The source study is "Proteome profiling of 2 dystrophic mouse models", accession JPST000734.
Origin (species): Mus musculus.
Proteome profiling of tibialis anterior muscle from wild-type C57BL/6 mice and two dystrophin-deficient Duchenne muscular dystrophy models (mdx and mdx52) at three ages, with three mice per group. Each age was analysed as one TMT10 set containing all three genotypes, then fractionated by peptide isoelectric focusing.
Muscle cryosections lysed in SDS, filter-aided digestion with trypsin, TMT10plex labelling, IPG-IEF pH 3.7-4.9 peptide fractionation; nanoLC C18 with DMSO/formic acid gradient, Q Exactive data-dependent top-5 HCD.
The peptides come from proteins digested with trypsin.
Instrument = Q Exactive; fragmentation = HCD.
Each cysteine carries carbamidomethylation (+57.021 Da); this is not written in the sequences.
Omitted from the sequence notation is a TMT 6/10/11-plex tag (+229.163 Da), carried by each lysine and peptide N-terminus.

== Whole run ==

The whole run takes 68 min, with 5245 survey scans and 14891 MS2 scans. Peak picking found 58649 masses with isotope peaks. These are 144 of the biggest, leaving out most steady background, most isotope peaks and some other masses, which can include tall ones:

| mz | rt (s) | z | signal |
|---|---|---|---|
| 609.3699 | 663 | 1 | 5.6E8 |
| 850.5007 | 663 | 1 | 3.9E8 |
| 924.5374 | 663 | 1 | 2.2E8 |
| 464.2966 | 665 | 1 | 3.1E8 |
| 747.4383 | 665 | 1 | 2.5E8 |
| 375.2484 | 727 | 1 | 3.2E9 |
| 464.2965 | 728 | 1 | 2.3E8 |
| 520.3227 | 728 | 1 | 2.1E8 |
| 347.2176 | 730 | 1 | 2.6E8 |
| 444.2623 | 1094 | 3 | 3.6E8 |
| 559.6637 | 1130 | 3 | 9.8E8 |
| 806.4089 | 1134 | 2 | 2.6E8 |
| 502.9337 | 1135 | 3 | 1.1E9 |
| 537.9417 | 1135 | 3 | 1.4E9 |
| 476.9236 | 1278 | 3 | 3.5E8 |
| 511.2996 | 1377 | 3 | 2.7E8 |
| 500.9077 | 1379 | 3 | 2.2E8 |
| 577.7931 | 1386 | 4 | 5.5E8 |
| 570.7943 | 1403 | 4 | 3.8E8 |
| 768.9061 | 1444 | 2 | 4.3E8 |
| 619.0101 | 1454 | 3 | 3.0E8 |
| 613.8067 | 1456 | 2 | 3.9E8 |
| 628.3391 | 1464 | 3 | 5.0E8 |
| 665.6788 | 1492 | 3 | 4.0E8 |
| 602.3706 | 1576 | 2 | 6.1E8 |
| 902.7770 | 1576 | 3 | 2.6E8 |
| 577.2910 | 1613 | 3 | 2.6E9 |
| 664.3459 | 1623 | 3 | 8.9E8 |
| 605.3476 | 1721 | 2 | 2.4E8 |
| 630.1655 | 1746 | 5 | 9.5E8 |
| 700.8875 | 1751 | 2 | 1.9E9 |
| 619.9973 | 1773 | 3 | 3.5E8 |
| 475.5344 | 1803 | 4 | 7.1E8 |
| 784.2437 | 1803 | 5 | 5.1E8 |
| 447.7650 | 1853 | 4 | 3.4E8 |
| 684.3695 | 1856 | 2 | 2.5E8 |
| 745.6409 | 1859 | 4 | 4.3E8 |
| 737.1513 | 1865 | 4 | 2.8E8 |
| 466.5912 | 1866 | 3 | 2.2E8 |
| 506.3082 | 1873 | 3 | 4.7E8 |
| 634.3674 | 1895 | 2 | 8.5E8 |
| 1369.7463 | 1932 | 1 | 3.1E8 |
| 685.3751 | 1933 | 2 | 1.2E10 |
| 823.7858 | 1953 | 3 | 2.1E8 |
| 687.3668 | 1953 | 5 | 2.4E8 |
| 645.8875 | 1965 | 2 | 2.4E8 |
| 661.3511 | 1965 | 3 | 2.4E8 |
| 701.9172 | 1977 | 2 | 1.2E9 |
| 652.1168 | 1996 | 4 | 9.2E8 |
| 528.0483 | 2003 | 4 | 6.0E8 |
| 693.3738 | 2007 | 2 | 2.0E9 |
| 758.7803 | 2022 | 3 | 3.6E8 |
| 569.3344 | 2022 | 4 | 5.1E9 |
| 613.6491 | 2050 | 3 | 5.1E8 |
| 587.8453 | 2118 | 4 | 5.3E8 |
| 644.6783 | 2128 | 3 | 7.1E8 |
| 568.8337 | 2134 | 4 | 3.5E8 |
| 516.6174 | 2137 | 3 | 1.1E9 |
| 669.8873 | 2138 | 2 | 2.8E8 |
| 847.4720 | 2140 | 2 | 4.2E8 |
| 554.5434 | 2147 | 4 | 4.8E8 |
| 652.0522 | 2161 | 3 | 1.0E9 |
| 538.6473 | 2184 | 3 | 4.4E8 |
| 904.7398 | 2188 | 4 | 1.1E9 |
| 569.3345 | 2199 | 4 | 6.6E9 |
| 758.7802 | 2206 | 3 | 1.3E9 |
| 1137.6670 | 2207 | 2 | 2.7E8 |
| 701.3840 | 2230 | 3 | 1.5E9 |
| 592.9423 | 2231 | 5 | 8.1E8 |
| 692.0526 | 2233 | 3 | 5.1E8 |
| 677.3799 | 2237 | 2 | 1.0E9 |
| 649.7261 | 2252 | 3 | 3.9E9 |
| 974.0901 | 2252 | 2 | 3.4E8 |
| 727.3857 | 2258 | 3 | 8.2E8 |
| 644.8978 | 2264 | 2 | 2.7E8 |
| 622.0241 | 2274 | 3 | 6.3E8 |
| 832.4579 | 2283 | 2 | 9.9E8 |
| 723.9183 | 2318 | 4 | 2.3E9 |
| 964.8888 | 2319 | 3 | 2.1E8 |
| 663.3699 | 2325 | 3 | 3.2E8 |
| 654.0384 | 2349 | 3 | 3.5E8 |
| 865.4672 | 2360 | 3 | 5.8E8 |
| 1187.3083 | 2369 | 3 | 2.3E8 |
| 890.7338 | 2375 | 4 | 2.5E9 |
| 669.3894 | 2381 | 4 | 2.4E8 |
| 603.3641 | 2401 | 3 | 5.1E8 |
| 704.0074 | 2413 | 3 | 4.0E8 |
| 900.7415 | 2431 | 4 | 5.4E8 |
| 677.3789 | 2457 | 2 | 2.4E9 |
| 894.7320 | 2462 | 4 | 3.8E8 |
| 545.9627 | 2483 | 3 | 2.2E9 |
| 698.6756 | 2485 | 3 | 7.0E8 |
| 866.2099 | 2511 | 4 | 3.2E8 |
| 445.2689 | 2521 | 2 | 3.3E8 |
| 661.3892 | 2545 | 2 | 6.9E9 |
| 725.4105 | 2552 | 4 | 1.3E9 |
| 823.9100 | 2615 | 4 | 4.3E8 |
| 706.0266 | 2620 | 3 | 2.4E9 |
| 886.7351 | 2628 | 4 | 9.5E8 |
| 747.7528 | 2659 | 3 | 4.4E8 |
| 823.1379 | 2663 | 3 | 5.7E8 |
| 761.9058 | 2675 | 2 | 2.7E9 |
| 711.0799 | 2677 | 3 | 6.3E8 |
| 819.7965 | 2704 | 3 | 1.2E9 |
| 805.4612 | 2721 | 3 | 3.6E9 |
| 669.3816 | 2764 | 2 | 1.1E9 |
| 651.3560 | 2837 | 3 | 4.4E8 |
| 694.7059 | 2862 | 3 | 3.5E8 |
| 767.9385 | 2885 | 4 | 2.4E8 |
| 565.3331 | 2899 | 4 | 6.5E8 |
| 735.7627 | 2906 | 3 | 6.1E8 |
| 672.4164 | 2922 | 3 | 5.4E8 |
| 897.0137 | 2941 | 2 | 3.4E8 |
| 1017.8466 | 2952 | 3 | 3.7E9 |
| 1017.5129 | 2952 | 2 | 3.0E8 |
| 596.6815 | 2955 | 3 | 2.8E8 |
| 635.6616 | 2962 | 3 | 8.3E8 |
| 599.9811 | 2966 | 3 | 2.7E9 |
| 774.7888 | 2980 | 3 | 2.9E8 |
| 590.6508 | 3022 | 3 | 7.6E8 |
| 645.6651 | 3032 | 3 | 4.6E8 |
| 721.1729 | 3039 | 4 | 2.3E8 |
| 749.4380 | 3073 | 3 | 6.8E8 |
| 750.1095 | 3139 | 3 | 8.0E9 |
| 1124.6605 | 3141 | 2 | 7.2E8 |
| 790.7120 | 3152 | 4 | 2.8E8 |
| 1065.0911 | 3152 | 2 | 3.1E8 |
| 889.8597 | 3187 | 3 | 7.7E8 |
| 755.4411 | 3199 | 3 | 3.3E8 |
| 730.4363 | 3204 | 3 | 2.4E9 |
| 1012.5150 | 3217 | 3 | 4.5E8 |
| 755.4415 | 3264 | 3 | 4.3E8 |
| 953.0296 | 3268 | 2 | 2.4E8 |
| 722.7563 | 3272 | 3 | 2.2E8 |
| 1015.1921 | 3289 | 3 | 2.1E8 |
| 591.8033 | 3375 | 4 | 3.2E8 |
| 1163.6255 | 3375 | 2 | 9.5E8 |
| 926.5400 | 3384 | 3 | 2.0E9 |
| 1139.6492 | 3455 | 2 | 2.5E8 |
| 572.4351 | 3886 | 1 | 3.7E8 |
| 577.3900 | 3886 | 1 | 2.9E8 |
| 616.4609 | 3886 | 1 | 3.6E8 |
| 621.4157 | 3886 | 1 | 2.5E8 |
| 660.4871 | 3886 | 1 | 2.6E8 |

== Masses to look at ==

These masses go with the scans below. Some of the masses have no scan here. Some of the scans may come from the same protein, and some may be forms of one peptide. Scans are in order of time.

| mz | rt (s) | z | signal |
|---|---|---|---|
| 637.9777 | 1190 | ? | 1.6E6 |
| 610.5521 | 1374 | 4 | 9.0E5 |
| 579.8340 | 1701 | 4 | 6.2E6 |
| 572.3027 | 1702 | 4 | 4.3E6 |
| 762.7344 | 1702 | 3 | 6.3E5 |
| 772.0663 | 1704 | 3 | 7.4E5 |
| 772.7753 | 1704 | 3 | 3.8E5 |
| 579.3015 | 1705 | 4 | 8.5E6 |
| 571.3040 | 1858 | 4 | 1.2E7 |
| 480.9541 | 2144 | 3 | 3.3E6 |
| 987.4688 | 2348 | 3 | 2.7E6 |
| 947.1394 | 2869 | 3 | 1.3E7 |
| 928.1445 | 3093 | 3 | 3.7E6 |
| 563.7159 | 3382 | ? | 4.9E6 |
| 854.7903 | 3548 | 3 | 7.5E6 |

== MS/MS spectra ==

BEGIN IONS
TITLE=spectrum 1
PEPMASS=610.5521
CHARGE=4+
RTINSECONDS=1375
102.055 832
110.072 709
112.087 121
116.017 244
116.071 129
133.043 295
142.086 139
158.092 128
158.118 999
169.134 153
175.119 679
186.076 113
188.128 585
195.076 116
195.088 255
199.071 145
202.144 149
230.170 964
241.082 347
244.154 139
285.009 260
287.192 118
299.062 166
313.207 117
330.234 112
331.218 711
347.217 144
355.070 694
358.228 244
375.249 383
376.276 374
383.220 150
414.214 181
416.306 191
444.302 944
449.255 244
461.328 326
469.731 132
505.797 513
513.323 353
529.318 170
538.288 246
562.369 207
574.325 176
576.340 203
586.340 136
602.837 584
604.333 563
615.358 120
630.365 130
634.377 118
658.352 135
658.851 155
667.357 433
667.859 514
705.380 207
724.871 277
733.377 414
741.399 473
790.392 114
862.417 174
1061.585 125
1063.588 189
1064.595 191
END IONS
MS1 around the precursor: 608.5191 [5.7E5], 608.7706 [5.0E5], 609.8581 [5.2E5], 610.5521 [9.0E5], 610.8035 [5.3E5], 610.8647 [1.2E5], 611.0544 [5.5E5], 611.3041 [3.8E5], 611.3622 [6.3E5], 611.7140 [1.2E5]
Suggested sequence: TLCEEEDEGHIRPQQAAAR 0.99
Identified fragments: 175.119: y1 +R, 741.399: y7, 449.255: y8²⁺ +R, 505.797: y9²⁺ +I, 574.325: y10²⁺ +H, 383.220: y10³⁺, 602.837: y11²⁺ +G, 667.357: y12²⁺ +E, 724.871: y13²⁺ +D, 331.218: b1 +T, 444.302: b2 +L, 604.333: b3 +C, 733.377: b4 +E, 862.417: b5 +E, 158.092: y1-NH3, 658.352: y12-H2O²⁺, 658.851: y12-NH3²⁺, 416.306: a2, 576.340: a3, 705.380: a4, 102.055: Imm-E, 110.072: Imm-H, 112.087: Imm-R-NH3, 133.043: Imm-C(cam), 230.170: cleaved tag, 667.859: y12²⁺ M+1

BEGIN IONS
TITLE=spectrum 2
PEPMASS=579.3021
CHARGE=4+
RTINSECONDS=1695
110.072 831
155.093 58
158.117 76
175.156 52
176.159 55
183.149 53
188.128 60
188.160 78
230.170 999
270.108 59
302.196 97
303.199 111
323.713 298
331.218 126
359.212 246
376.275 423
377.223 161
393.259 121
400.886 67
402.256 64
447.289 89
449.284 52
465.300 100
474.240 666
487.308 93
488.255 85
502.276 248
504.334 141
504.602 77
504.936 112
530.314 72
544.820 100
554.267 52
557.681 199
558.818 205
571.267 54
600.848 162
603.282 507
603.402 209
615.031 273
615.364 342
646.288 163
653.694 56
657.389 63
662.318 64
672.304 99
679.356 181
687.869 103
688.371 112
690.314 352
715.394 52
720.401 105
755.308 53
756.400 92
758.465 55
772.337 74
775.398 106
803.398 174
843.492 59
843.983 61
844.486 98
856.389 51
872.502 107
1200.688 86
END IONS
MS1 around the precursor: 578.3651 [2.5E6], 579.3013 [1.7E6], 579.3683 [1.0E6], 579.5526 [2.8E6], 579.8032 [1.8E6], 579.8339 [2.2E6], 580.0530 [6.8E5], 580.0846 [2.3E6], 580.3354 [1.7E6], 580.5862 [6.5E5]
Suggested sequence: EEDSLHW[Dioxidation]QRPGDVQK 0.85
Identified fragments: 376.275: y1 +K, 504.334: y2 +Q, 603.402: y3 +V, 872.502: y6 +PGD, 687.869: y9²⁺ +W[Dioxidation]QR, 756.400: y10²⁺ +H, 504.602: y10³⁺, 359.212: b1 +E, 488.255: b2 +E, 603.282: b3 +D, 690.314: b4 +S, 803.398: b5 +L, 856.389: b12²⁺, 571.267: b12³⁺, 487.308: y2-NH3, 679.356: y9-NH3²⁺, 672.304: b4-H2O, 331.218: a1, 662.318: a4, 775.398: a5, 270.108: int(PGD), 110.072: Imm-H, 230.170: cleaved tag, 504.936: y10³⁺ M+1, 688.371: y9²⁺ M+1

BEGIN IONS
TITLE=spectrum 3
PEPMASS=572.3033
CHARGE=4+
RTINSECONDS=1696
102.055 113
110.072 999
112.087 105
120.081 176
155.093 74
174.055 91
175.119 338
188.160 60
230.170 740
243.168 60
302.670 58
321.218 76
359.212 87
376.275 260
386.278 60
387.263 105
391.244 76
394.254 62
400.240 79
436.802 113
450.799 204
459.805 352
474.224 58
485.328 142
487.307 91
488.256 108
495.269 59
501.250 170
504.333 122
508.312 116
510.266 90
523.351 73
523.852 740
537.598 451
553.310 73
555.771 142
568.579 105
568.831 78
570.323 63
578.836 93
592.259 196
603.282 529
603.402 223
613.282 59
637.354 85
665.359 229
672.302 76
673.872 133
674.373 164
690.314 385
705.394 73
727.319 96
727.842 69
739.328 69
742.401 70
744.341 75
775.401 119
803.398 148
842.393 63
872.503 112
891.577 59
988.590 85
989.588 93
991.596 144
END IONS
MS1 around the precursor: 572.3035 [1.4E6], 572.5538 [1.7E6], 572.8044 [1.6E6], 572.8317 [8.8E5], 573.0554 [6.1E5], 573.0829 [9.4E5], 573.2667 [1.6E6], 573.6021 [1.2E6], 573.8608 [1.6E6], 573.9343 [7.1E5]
Relative to scan 2, the neutral mass is about 28.00 Da lighter. Shared peaks include scan 2's b2, b3, b4, b5, y1, y2, y3 and y6. Shifted by that mass, divided by the ion's charge: that scan's b12²⁺ to 842.393, y9²⁺ to 673.872, y10²⁺ to 742.401, y10³⁺ to 495.269.
Suggested sequence: EEDSLHW[Trp->Kynurenin]QRPGDVQK 0.90
Identified fragments: 376.275: y1 +K, 504.333: y2 +Q, 603.402: y3 +V, 872.503: y6 +PGD, 578.836: y8²⁺ +QR, 673.872: y9²⁺ +W[Trp->Kynurenin], 742.401: y10²⁺ +H, 495.269: y10³⁺, 359.212: b1 +E, 488.256: b2 +E, 603.282: b3 +D, 690.314: b4 +S, 803.398: b5 +L, 842.393: b12²⁺, 487.307: y2-NH3, 570.323: y8-NH3²⁺, 665.359: y9-NH3²⁺, 672.302: b4-H2O, 775.401: a5, 102.055: Imm-E, 110.072: Imm-H, 112.087: Imm-R-NH3, 230.170: cleaved tag, 674.373: y9²⁺ M+1

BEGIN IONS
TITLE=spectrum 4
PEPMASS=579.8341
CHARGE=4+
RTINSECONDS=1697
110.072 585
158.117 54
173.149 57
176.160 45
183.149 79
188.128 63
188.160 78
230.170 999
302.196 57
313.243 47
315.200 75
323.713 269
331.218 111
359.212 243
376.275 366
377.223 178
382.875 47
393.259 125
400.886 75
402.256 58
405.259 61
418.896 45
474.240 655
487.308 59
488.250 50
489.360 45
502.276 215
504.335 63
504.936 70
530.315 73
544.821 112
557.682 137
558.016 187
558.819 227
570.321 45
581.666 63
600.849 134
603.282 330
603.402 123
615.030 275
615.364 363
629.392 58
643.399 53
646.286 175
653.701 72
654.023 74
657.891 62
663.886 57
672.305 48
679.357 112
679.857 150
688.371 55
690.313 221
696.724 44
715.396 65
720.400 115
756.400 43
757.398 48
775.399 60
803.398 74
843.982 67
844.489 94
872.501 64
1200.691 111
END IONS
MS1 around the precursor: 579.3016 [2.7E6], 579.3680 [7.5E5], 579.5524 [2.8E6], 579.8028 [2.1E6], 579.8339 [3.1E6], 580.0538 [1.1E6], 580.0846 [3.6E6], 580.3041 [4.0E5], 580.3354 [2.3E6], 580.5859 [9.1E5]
Suggested sequence: EN[Deamidated]GDKIPITNENRK 0.99
Identified fragments: 376.275: y1 +K, 323.713: y3²⁺ +NR, 1200.691: y8, 600.849: y8²⁺, 557.682: y10³⁺ +KI, 615.030: y12³⁺ +GD, 359.212: b1 +E, 474.240: b2 +N[Deamidated], 646.286: b4 +GD, 502.276: b5²⁺ +K, 558.819: b6²⁺ +I, 663.886: b8²⁺ +PI, 629.392: y3-NH3, 315.200: y3-NH3²⁺, 331.218: a1, 530.315: int(GDK), 643.399: int(GDKI), 230.170: cleaved tag, 558.016: y10³⁺ M+1, 615.364: y12³⁺ M+1

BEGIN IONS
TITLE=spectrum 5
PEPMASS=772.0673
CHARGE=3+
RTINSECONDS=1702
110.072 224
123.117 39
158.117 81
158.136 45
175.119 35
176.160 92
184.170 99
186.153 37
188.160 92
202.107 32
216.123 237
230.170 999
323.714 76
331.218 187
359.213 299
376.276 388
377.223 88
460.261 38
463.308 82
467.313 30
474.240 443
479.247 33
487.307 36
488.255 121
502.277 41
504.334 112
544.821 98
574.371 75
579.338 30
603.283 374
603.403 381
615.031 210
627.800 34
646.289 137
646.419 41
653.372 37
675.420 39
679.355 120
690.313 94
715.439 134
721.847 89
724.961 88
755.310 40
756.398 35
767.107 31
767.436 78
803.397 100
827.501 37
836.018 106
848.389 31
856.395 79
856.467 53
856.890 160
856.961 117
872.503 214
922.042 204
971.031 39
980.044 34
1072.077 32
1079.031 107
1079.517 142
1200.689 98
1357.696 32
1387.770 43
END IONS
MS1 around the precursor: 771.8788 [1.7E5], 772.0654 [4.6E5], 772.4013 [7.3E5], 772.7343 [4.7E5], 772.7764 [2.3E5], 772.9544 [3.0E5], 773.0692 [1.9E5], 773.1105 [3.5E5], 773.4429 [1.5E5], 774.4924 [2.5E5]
Same neutral mass as scan 2, at another charge and at about the same time. Shared peaks include that scan's b4, b5, b12²⁺, y1, y2, y3, y6 and y10²⁺.
Suggested sequence: EEDSLHW[Dioxidation]QRPGDVQK 0.80
Identified fragments: 376.276: y1 +K, 504.334: y2 +Q, 603.403: y3 +V, 872.503: y6 +PGD, 756.398: y10²⁺, 359.213: b1 +E, 488.255: b2 +E, 603.283: b3 +D, 690.313: b4 +S, 803.397: b5 +L, 721.847: b9²⁺, 856.395: b12²⁺ +PGD, 487.307: y2-NH3, 1357.696: y9-NH3, 679.355: y9-NH3²⁺, 331.218: a1, 460.261: a2, 110.072: Imm-H, 230.170: cleaved tag, 856.890: b12²⁺ M+1

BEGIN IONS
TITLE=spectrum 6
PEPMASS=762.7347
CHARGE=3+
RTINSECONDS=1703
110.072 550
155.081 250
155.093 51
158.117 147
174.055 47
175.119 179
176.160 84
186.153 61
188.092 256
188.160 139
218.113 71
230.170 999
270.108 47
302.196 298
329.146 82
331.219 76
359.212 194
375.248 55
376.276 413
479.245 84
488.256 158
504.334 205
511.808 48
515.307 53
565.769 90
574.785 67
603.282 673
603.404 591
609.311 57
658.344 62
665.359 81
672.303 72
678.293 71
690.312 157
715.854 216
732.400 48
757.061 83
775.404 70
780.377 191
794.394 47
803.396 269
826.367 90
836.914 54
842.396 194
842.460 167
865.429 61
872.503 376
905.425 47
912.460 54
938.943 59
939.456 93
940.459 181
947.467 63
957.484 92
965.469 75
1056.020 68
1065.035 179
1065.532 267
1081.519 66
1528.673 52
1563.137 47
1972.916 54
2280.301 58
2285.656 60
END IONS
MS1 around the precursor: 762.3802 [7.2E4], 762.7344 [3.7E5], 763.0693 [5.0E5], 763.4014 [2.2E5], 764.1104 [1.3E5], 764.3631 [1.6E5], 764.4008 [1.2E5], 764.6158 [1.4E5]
Same neutral mass as scan 3, in a different charge state and at about the same time. The peaks in common include scan 3's b3, b4, b5, b12²⁺, y1, y2, y3 and y6.
Suggested sequence: EEDSLHW[Trp->Kynurenin]QRPGDVQK 0.90
Identified fragments: 376.276: y1 +K, 504.334: y2 +Q, 603.404: y3 +V, 872.503: y6 +PGD, 842.460: y12²⁺, 359.212: b1 +E, 488.256: b2 +E, 603.282: b3 +D, 690.312: b4 +S, 803.396: b5 +L, 940.459: b6 +H, 565.769: b7²⁺ +W[Trp->Kynurenin], 842.396: b12²⁺, 665.359: y9-NH3²⁺, 672.303: b4-H2O, 331.219: a1, 775.404: a5, 912.460: a6, 757.061: prec-NH3³⁺, 155.081: int(PG), 270.108: int(PGD), 110.072: Imm-H, 230.170: cleaved tag

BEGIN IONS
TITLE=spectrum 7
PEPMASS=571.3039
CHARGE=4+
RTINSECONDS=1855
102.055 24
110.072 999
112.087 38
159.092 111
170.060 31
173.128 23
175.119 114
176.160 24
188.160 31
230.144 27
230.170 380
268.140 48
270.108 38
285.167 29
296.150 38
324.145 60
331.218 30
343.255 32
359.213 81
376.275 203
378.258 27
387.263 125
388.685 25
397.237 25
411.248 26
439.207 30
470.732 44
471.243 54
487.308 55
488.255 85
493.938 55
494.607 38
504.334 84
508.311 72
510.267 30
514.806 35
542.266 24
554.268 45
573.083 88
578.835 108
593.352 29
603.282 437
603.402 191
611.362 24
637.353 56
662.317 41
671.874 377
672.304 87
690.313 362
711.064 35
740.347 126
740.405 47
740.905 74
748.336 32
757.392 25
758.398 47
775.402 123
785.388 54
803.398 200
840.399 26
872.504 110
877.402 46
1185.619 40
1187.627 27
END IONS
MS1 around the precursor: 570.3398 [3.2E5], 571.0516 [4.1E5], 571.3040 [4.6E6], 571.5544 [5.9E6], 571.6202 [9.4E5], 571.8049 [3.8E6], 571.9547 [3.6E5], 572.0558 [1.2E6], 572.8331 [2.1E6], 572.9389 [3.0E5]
Relative to scan 6, the neutral mass is about 4.00 Da lighter. Shared peaks include scan 6's b2, b3, b4, b5, y1, y2, y3 and y6. Shifted by that mass, divided by the ion's charge: that scan's b12²⁺ to 840.399.
Suggested sequence: EEDSLHWQRPGDVQK 0.99
Identified fragments: 376.275: y1 +K, 504.334: y2 +Q, 603.402: y3 +V, 872.504: y6 +PGD, 514.806: y7²⁺ +R, 578.835: y8²⁺ +Q, 671.874: y9²⁺ +W, 740.405: y10²⁺ +H, 493.938: y10³⁺, 359.213: b1 +E, 488.255: b2 +E, 603.282: b3 +D, 690.313: b4 +S, 803.398: b5 +L, 470.732: b6²⁺ +H, 840.399: b12²⁺, 487.308: y2-NH3, 672.304: b4-H2O, 785.388: b5-H2O, 331.218: a1, 662.317: a4, 775.402: a5, 270.108: int(PGD), 285.167: int(QR), 296.150: int(HW-CO), 324.145: int(HW), 471.243: int(WQR), 102.055: Imm-E, 110.072: Imm-H, 112.087: Imm-R-NH3, 159.092: Imm-W, 230.170: cleaved tag, 740.905: y10²⁺ M+1

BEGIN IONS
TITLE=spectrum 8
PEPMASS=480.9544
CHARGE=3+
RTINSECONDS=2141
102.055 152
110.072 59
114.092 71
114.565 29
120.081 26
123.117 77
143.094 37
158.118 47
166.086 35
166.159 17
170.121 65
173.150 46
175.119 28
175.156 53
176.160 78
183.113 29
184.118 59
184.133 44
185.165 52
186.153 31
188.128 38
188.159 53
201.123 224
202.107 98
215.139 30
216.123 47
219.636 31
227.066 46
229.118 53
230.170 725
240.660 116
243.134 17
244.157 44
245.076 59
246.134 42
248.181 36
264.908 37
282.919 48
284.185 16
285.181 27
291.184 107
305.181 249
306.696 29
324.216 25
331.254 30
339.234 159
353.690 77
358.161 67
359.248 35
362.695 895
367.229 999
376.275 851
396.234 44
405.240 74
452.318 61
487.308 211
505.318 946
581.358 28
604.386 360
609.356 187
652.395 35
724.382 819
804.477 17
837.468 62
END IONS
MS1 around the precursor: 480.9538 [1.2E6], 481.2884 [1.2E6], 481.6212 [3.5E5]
Suggested sequence: HLEDIVEK 0.99
Identified fragments: 376.275: y1 +K, 505.318: y2 +E, 604.386: y3 +V, 367.229: b1 +H, 184.118: b1²⁺, 240.660: b2²⁺ +L, 609.356: b3 +E, 305.181: b3²⁺, 724.382: b4 +D, 362.695: b4²⁺, 837.468: b5 +I, 359.248: y1-NH3, 487.308: y2-H2O, 244.157: y2-H2O²⁺, 353.690: b4-H2O²⁺, 339.234: a1, 452.318: a2, 581.358: a3, 201.123: int(DI-CO), 215.139: int(LE-CO), 227.066: int(ED-H2O), 229.118: int(DI), 243.134: int(LE), 245.076: int(ED), 358.161: int(LED), 102.055: Imm-E, 110.072: Imm-H, 230.170: cleaved tag

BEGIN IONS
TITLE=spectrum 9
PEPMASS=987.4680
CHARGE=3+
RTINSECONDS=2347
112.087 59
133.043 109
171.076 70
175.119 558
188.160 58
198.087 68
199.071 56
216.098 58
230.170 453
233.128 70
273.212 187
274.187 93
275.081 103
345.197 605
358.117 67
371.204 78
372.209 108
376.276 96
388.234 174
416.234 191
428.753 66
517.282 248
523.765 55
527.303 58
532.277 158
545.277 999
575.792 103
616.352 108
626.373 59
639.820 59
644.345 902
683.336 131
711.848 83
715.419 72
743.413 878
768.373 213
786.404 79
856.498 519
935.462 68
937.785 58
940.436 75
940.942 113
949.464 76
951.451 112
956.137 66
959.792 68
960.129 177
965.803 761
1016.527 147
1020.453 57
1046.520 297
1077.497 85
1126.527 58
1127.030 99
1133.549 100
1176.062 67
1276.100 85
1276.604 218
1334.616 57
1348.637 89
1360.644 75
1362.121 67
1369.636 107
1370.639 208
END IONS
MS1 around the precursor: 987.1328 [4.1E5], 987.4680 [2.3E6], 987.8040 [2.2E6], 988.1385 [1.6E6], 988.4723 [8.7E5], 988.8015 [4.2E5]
Suggested sequence: DAEVVLCGGTESM[Oxidation]SQSPYCVRNVR via the M+1 peak 0.99
Identified fragments: 175.119: y1 +R, 274.187: y2 +V, 388.234: y3 +N, 532.277: y8²⁺, 575.792: y9²⁺ +S, 639.820: y10²⁺ +Q, 683.336: y11²⁺ +S, 345.197: b1 +D, 416.234: b2 +A, 545.277: b3 +E, 644.345: b4 +V, 743.413: b5 +V, 856.498: b6 +L, 1016.527: b7 +C, 371.204: y3-NH3, 527.303: y4-NH3, 626.373: y5-NH3, 786.404: y6-NH3, 949.464: y7-NH3, 1046.520: y8-NH3, 523.765: y8-NH3²⁺, 1133.549: y9-NH3, 1348.637: y11-NH3, 517.282: a3, 616.352: a4, 715.419: a5, 965.803: prec-CH4SO³⁺, 198.087: int(SQ-H2O), 216.098: int(SQ), 275.081: int(CGG), 112.087: Imm-R-NH3, 133.043: Imm-C(cam), 230.170: cleaved tag

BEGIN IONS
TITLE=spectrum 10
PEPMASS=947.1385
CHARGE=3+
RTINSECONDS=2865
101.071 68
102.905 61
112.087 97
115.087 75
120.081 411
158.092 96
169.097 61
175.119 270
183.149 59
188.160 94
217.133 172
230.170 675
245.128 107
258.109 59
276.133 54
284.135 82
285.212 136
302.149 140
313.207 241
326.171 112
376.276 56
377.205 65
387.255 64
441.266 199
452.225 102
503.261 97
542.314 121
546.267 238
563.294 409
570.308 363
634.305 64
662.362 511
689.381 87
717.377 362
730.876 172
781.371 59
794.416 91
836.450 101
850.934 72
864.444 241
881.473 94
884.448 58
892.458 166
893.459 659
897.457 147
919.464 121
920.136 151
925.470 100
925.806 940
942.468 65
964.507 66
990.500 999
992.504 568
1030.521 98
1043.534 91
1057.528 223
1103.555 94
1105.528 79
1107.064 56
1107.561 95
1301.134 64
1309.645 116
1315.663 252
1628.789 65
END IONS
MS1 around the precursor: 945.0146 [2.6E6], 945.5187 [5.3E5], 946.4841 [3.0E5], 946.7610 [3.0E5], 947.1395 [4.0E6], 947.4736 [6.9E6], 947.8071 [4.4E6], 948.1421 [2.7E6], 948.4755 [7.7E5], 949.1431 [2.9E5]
Suggested sequence: M[Oxidation]QEFFQPASGRPLDAQEVPFGSR 0.99
Identified fragments: 175.119: y1 +R, 563.294: y5, 662.362: y6 +V, 919.464: y8 +QE, 990.500: y9 +A, 1105.528: y10 +D, 1315.663: y12 +PL, 892.458: y17²⁺, 1103.555: y20²⁺ +FFQ, 377.205: b1 +M[Oxidation], 634.305: b3 +QE, 781.371: b4 +F, 158.092: y1-NH3, 302.149: y3-NH3, 546.267: y5-NH3, 441.266: b2-CH4SO, 570.308: b3-CH4SO, 717.377: b4-CH4SO, 864.444: b5-CH4SO, 992.504: b6-CH4SO, 925.806: prec-CH4SO³⁺, 326.171: int(PLD), 101.071: Imm-Q, 112.087: Imm-R-NH3, 120.081: Imm-F, 230.170: cleaved tag

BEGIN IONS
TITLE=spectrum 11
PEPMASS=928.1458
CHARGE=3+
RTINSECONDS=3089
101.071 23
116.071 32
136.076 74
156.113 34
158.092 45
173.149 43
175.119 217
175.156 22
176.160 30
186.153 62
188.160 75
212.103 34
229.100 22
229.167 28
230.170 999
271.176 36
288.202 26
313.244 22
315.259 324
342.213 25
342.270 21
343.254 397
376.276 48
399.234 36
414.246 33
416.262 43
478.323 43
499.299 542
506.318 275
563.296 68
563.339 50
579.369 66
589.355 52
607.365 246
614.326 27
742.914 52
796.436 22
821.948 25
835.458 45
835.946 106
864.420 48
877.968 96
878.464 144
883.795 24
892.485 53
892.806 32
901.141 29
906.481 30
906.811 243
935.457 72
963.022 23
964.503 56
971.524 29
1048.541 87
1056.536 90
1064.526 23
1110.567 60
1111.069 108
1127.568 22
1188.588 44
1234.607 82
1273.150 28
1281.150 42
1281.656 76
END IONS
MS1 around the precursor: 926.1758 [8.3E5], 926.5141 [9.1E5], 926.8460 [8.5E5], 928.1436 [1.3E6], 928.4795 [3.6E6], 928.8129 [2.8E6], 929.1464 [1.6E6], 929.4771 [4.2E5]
Suggested sequence: IYTPMEYKGELASYDM[Oxidation]QLR 0.99
Identified fragments: 175.119: y1 +R, 288.202: y2 +L, 416.262: y3 +Q, 563.296: y4 +M[Oxidation], 343.254: b1 +I, 506.318: b2 +Y, 607.365: b3 +T, 835.458: b5 +PM, 964.503: b6 +E, 1127.568: b7 +Y, 742.914: b8²⁺ +K, 835.946: b10²⁺ +GE, 892.485: b11²⁺ +L, 971.524: b13²⁺ +AS, 1110.567: b15²⁺ +YD, 158.092: y1-NH3, 271.176: y2-NH3, 399.234: y3-NH3, 499.299: y4-CH4SO, 614.326: y5-CH4SO, 864.420: y7-CH4SO, 935.457: y8-CH4SO, 1048.541: y9-CH4SO, 1234.607: y11-CH4SO, 589.355: b3-H2O, 315.259: a1, 478.323: a2, 579.369: a3, 906.811: prec-CH4SO³⁺, 229.100: int(PM), 878.464: int(PMEYK), 101.071: Imm-Q, 136.076: Imm-Y, 230.170: cleaved tag, 1111.069: b15²⁺ M+1

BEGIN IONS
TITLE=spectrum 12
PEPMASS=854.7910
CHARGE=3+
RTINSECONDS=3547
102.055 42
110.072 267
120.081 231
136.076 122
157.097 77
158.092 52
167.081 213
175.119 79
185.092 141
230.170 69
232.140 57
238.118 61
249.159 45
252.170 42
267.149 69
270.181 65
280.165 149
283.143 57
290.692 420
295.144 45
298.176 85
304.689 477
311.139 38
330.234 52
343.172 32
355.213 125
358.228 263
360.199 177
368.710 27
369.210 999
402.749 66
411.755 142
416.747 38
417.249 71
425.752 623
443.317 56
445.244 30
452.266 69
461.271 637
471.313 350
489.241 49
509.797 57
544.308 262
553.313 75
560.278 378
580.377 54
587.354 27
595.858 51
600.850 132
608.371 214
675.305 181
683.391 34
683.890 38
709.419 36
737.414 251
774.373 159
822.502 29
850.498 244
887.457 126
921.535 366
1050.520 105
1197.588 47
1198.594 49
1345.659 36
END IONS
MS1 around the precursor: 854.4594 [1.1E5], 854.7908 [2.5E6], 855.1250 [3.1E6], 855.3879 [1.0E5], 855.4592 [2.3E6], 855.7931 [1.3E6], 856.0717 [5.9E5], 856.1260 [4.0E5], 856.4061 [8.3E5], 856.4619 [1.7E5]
Suggested sequence: QLHELAPSIFFYLVDAEQGR 0.99
Identified fragments: 175.119: y1 +R, 232.140: y2 +G, 360.199: y3 +Q, 489.241: y4 +E, 560.278: y5 +A, 675.305: y6 +D, 774.373: y7 +V, 887.457: y8 +L, 1050.520: y9 +Y, 1197.588: y10 +F, 358.228: b1 +Q, 471.313: b2 +L, 608.371: b3 +H, 304.689: b3²⁺, 737.414: b4 +E, 369.210: b4²⁺, 850.498: b5 +L, 425.752: b5²⁺, 921.535: b6 +A, 461.271: b6²⁺, 509.797: b7²⁺ +P, 553.313: b8²⁺ +S, 683.391: b10²⁺ +IF, 158.092: y1-NH3, 343.172: y3-NH3, 416.747: b5-H2O²⁺, 452.266: b6-H2O²⁺, 544.308: b8-H2O²⁺, 600.850: b9-H2O²⁺, 330.234: a1, 443.317: a2, 580.377: a3, 709.419: a4, 822.502: a5, 157.097: int(PS-CO), 167.081: int(PS-H2O), 185.092: int(PS), 267.149: int(FF-CO), 280.165: int(PSI-H2O), 283.143: int(FY-CO), 295.144: int(FF), 298.176: int(PSI), 311.139: int(FY), 445.244: int(PSIF), 102.055: Imm-E, 110.072: Imm-H, 120.081: Imm-F, 136.076: Imm-Y, 230.170: cleaved tag, 683.890: b10²⁺ M+1, 1198.594: y10 M+1

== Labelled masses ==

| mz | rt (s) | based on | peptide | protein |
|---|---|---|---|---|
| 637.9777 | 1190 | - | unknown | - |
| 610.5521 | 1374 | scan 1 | TLCEEEDEGHIRPQQAAAR | Ehbp1l1 |
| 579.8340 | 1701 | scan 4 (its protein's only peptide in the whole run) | EN[Deamidated]GDKIPITNENRK | Ube3a (rests on one peptide) |
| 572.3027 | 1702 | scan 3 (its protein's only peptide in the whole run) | EEDSLHW[Trp->Kynurenin]QRPGDVQK | Pzp (rests on one peptide) |
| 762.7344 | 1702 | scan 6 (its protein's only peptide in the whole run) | EEDSLHW[Trp->Kynurenin]QRPGDVQK | Pzp (rests on one peptide) |
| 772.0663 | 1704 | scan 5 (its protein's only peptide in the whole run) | EEDSLHW[Dioxidation]QRPGDVQK (uncertain) | Pzp, if the peptide is right (rests on one peptide) |
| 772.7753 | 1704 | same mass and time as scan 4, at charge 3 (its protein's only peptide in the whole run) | EN[Deamidated]GDKIPITNENRK | Ube3a (rests on one peptide) |
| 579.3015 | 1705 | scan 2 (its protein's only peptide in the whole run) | EEDSLHW[Dioxidation]QRPGDVQK | Pzp (rests on one peptide) |
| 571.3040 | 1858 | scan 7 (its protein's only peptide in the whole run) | EEDSLHWQRPGDVQK | Pzp (rests on one peptide) |
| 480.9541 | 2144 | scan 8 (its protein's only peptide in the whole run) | HLEDIVEK | Rrbp1 (rests on one peptide) |
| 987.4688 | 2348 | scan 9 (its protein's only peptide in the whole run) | DAEVVLCGGTESM[Oxidation]SQSPYCVRNVR via the M+1 peak | Acaa2 (rests on one peptide) |
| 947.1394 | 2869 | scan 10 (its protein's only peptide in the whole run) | M[Oxidation]QEFFQPASGRPLDAQEVPFGSR | Lmod3 (rests on one peptide) |
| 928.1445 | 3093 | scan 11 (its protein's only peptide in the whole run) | IYTPMEYKGELASYDM[Oxidation]QLR | Idh3b (rests on one peptide) |
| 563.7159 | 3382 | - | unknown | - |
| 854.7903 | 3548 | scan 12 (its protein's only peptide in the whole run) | QLHELAPSIFFYLVDAEQGR | Emc1 (rests on one peptide) |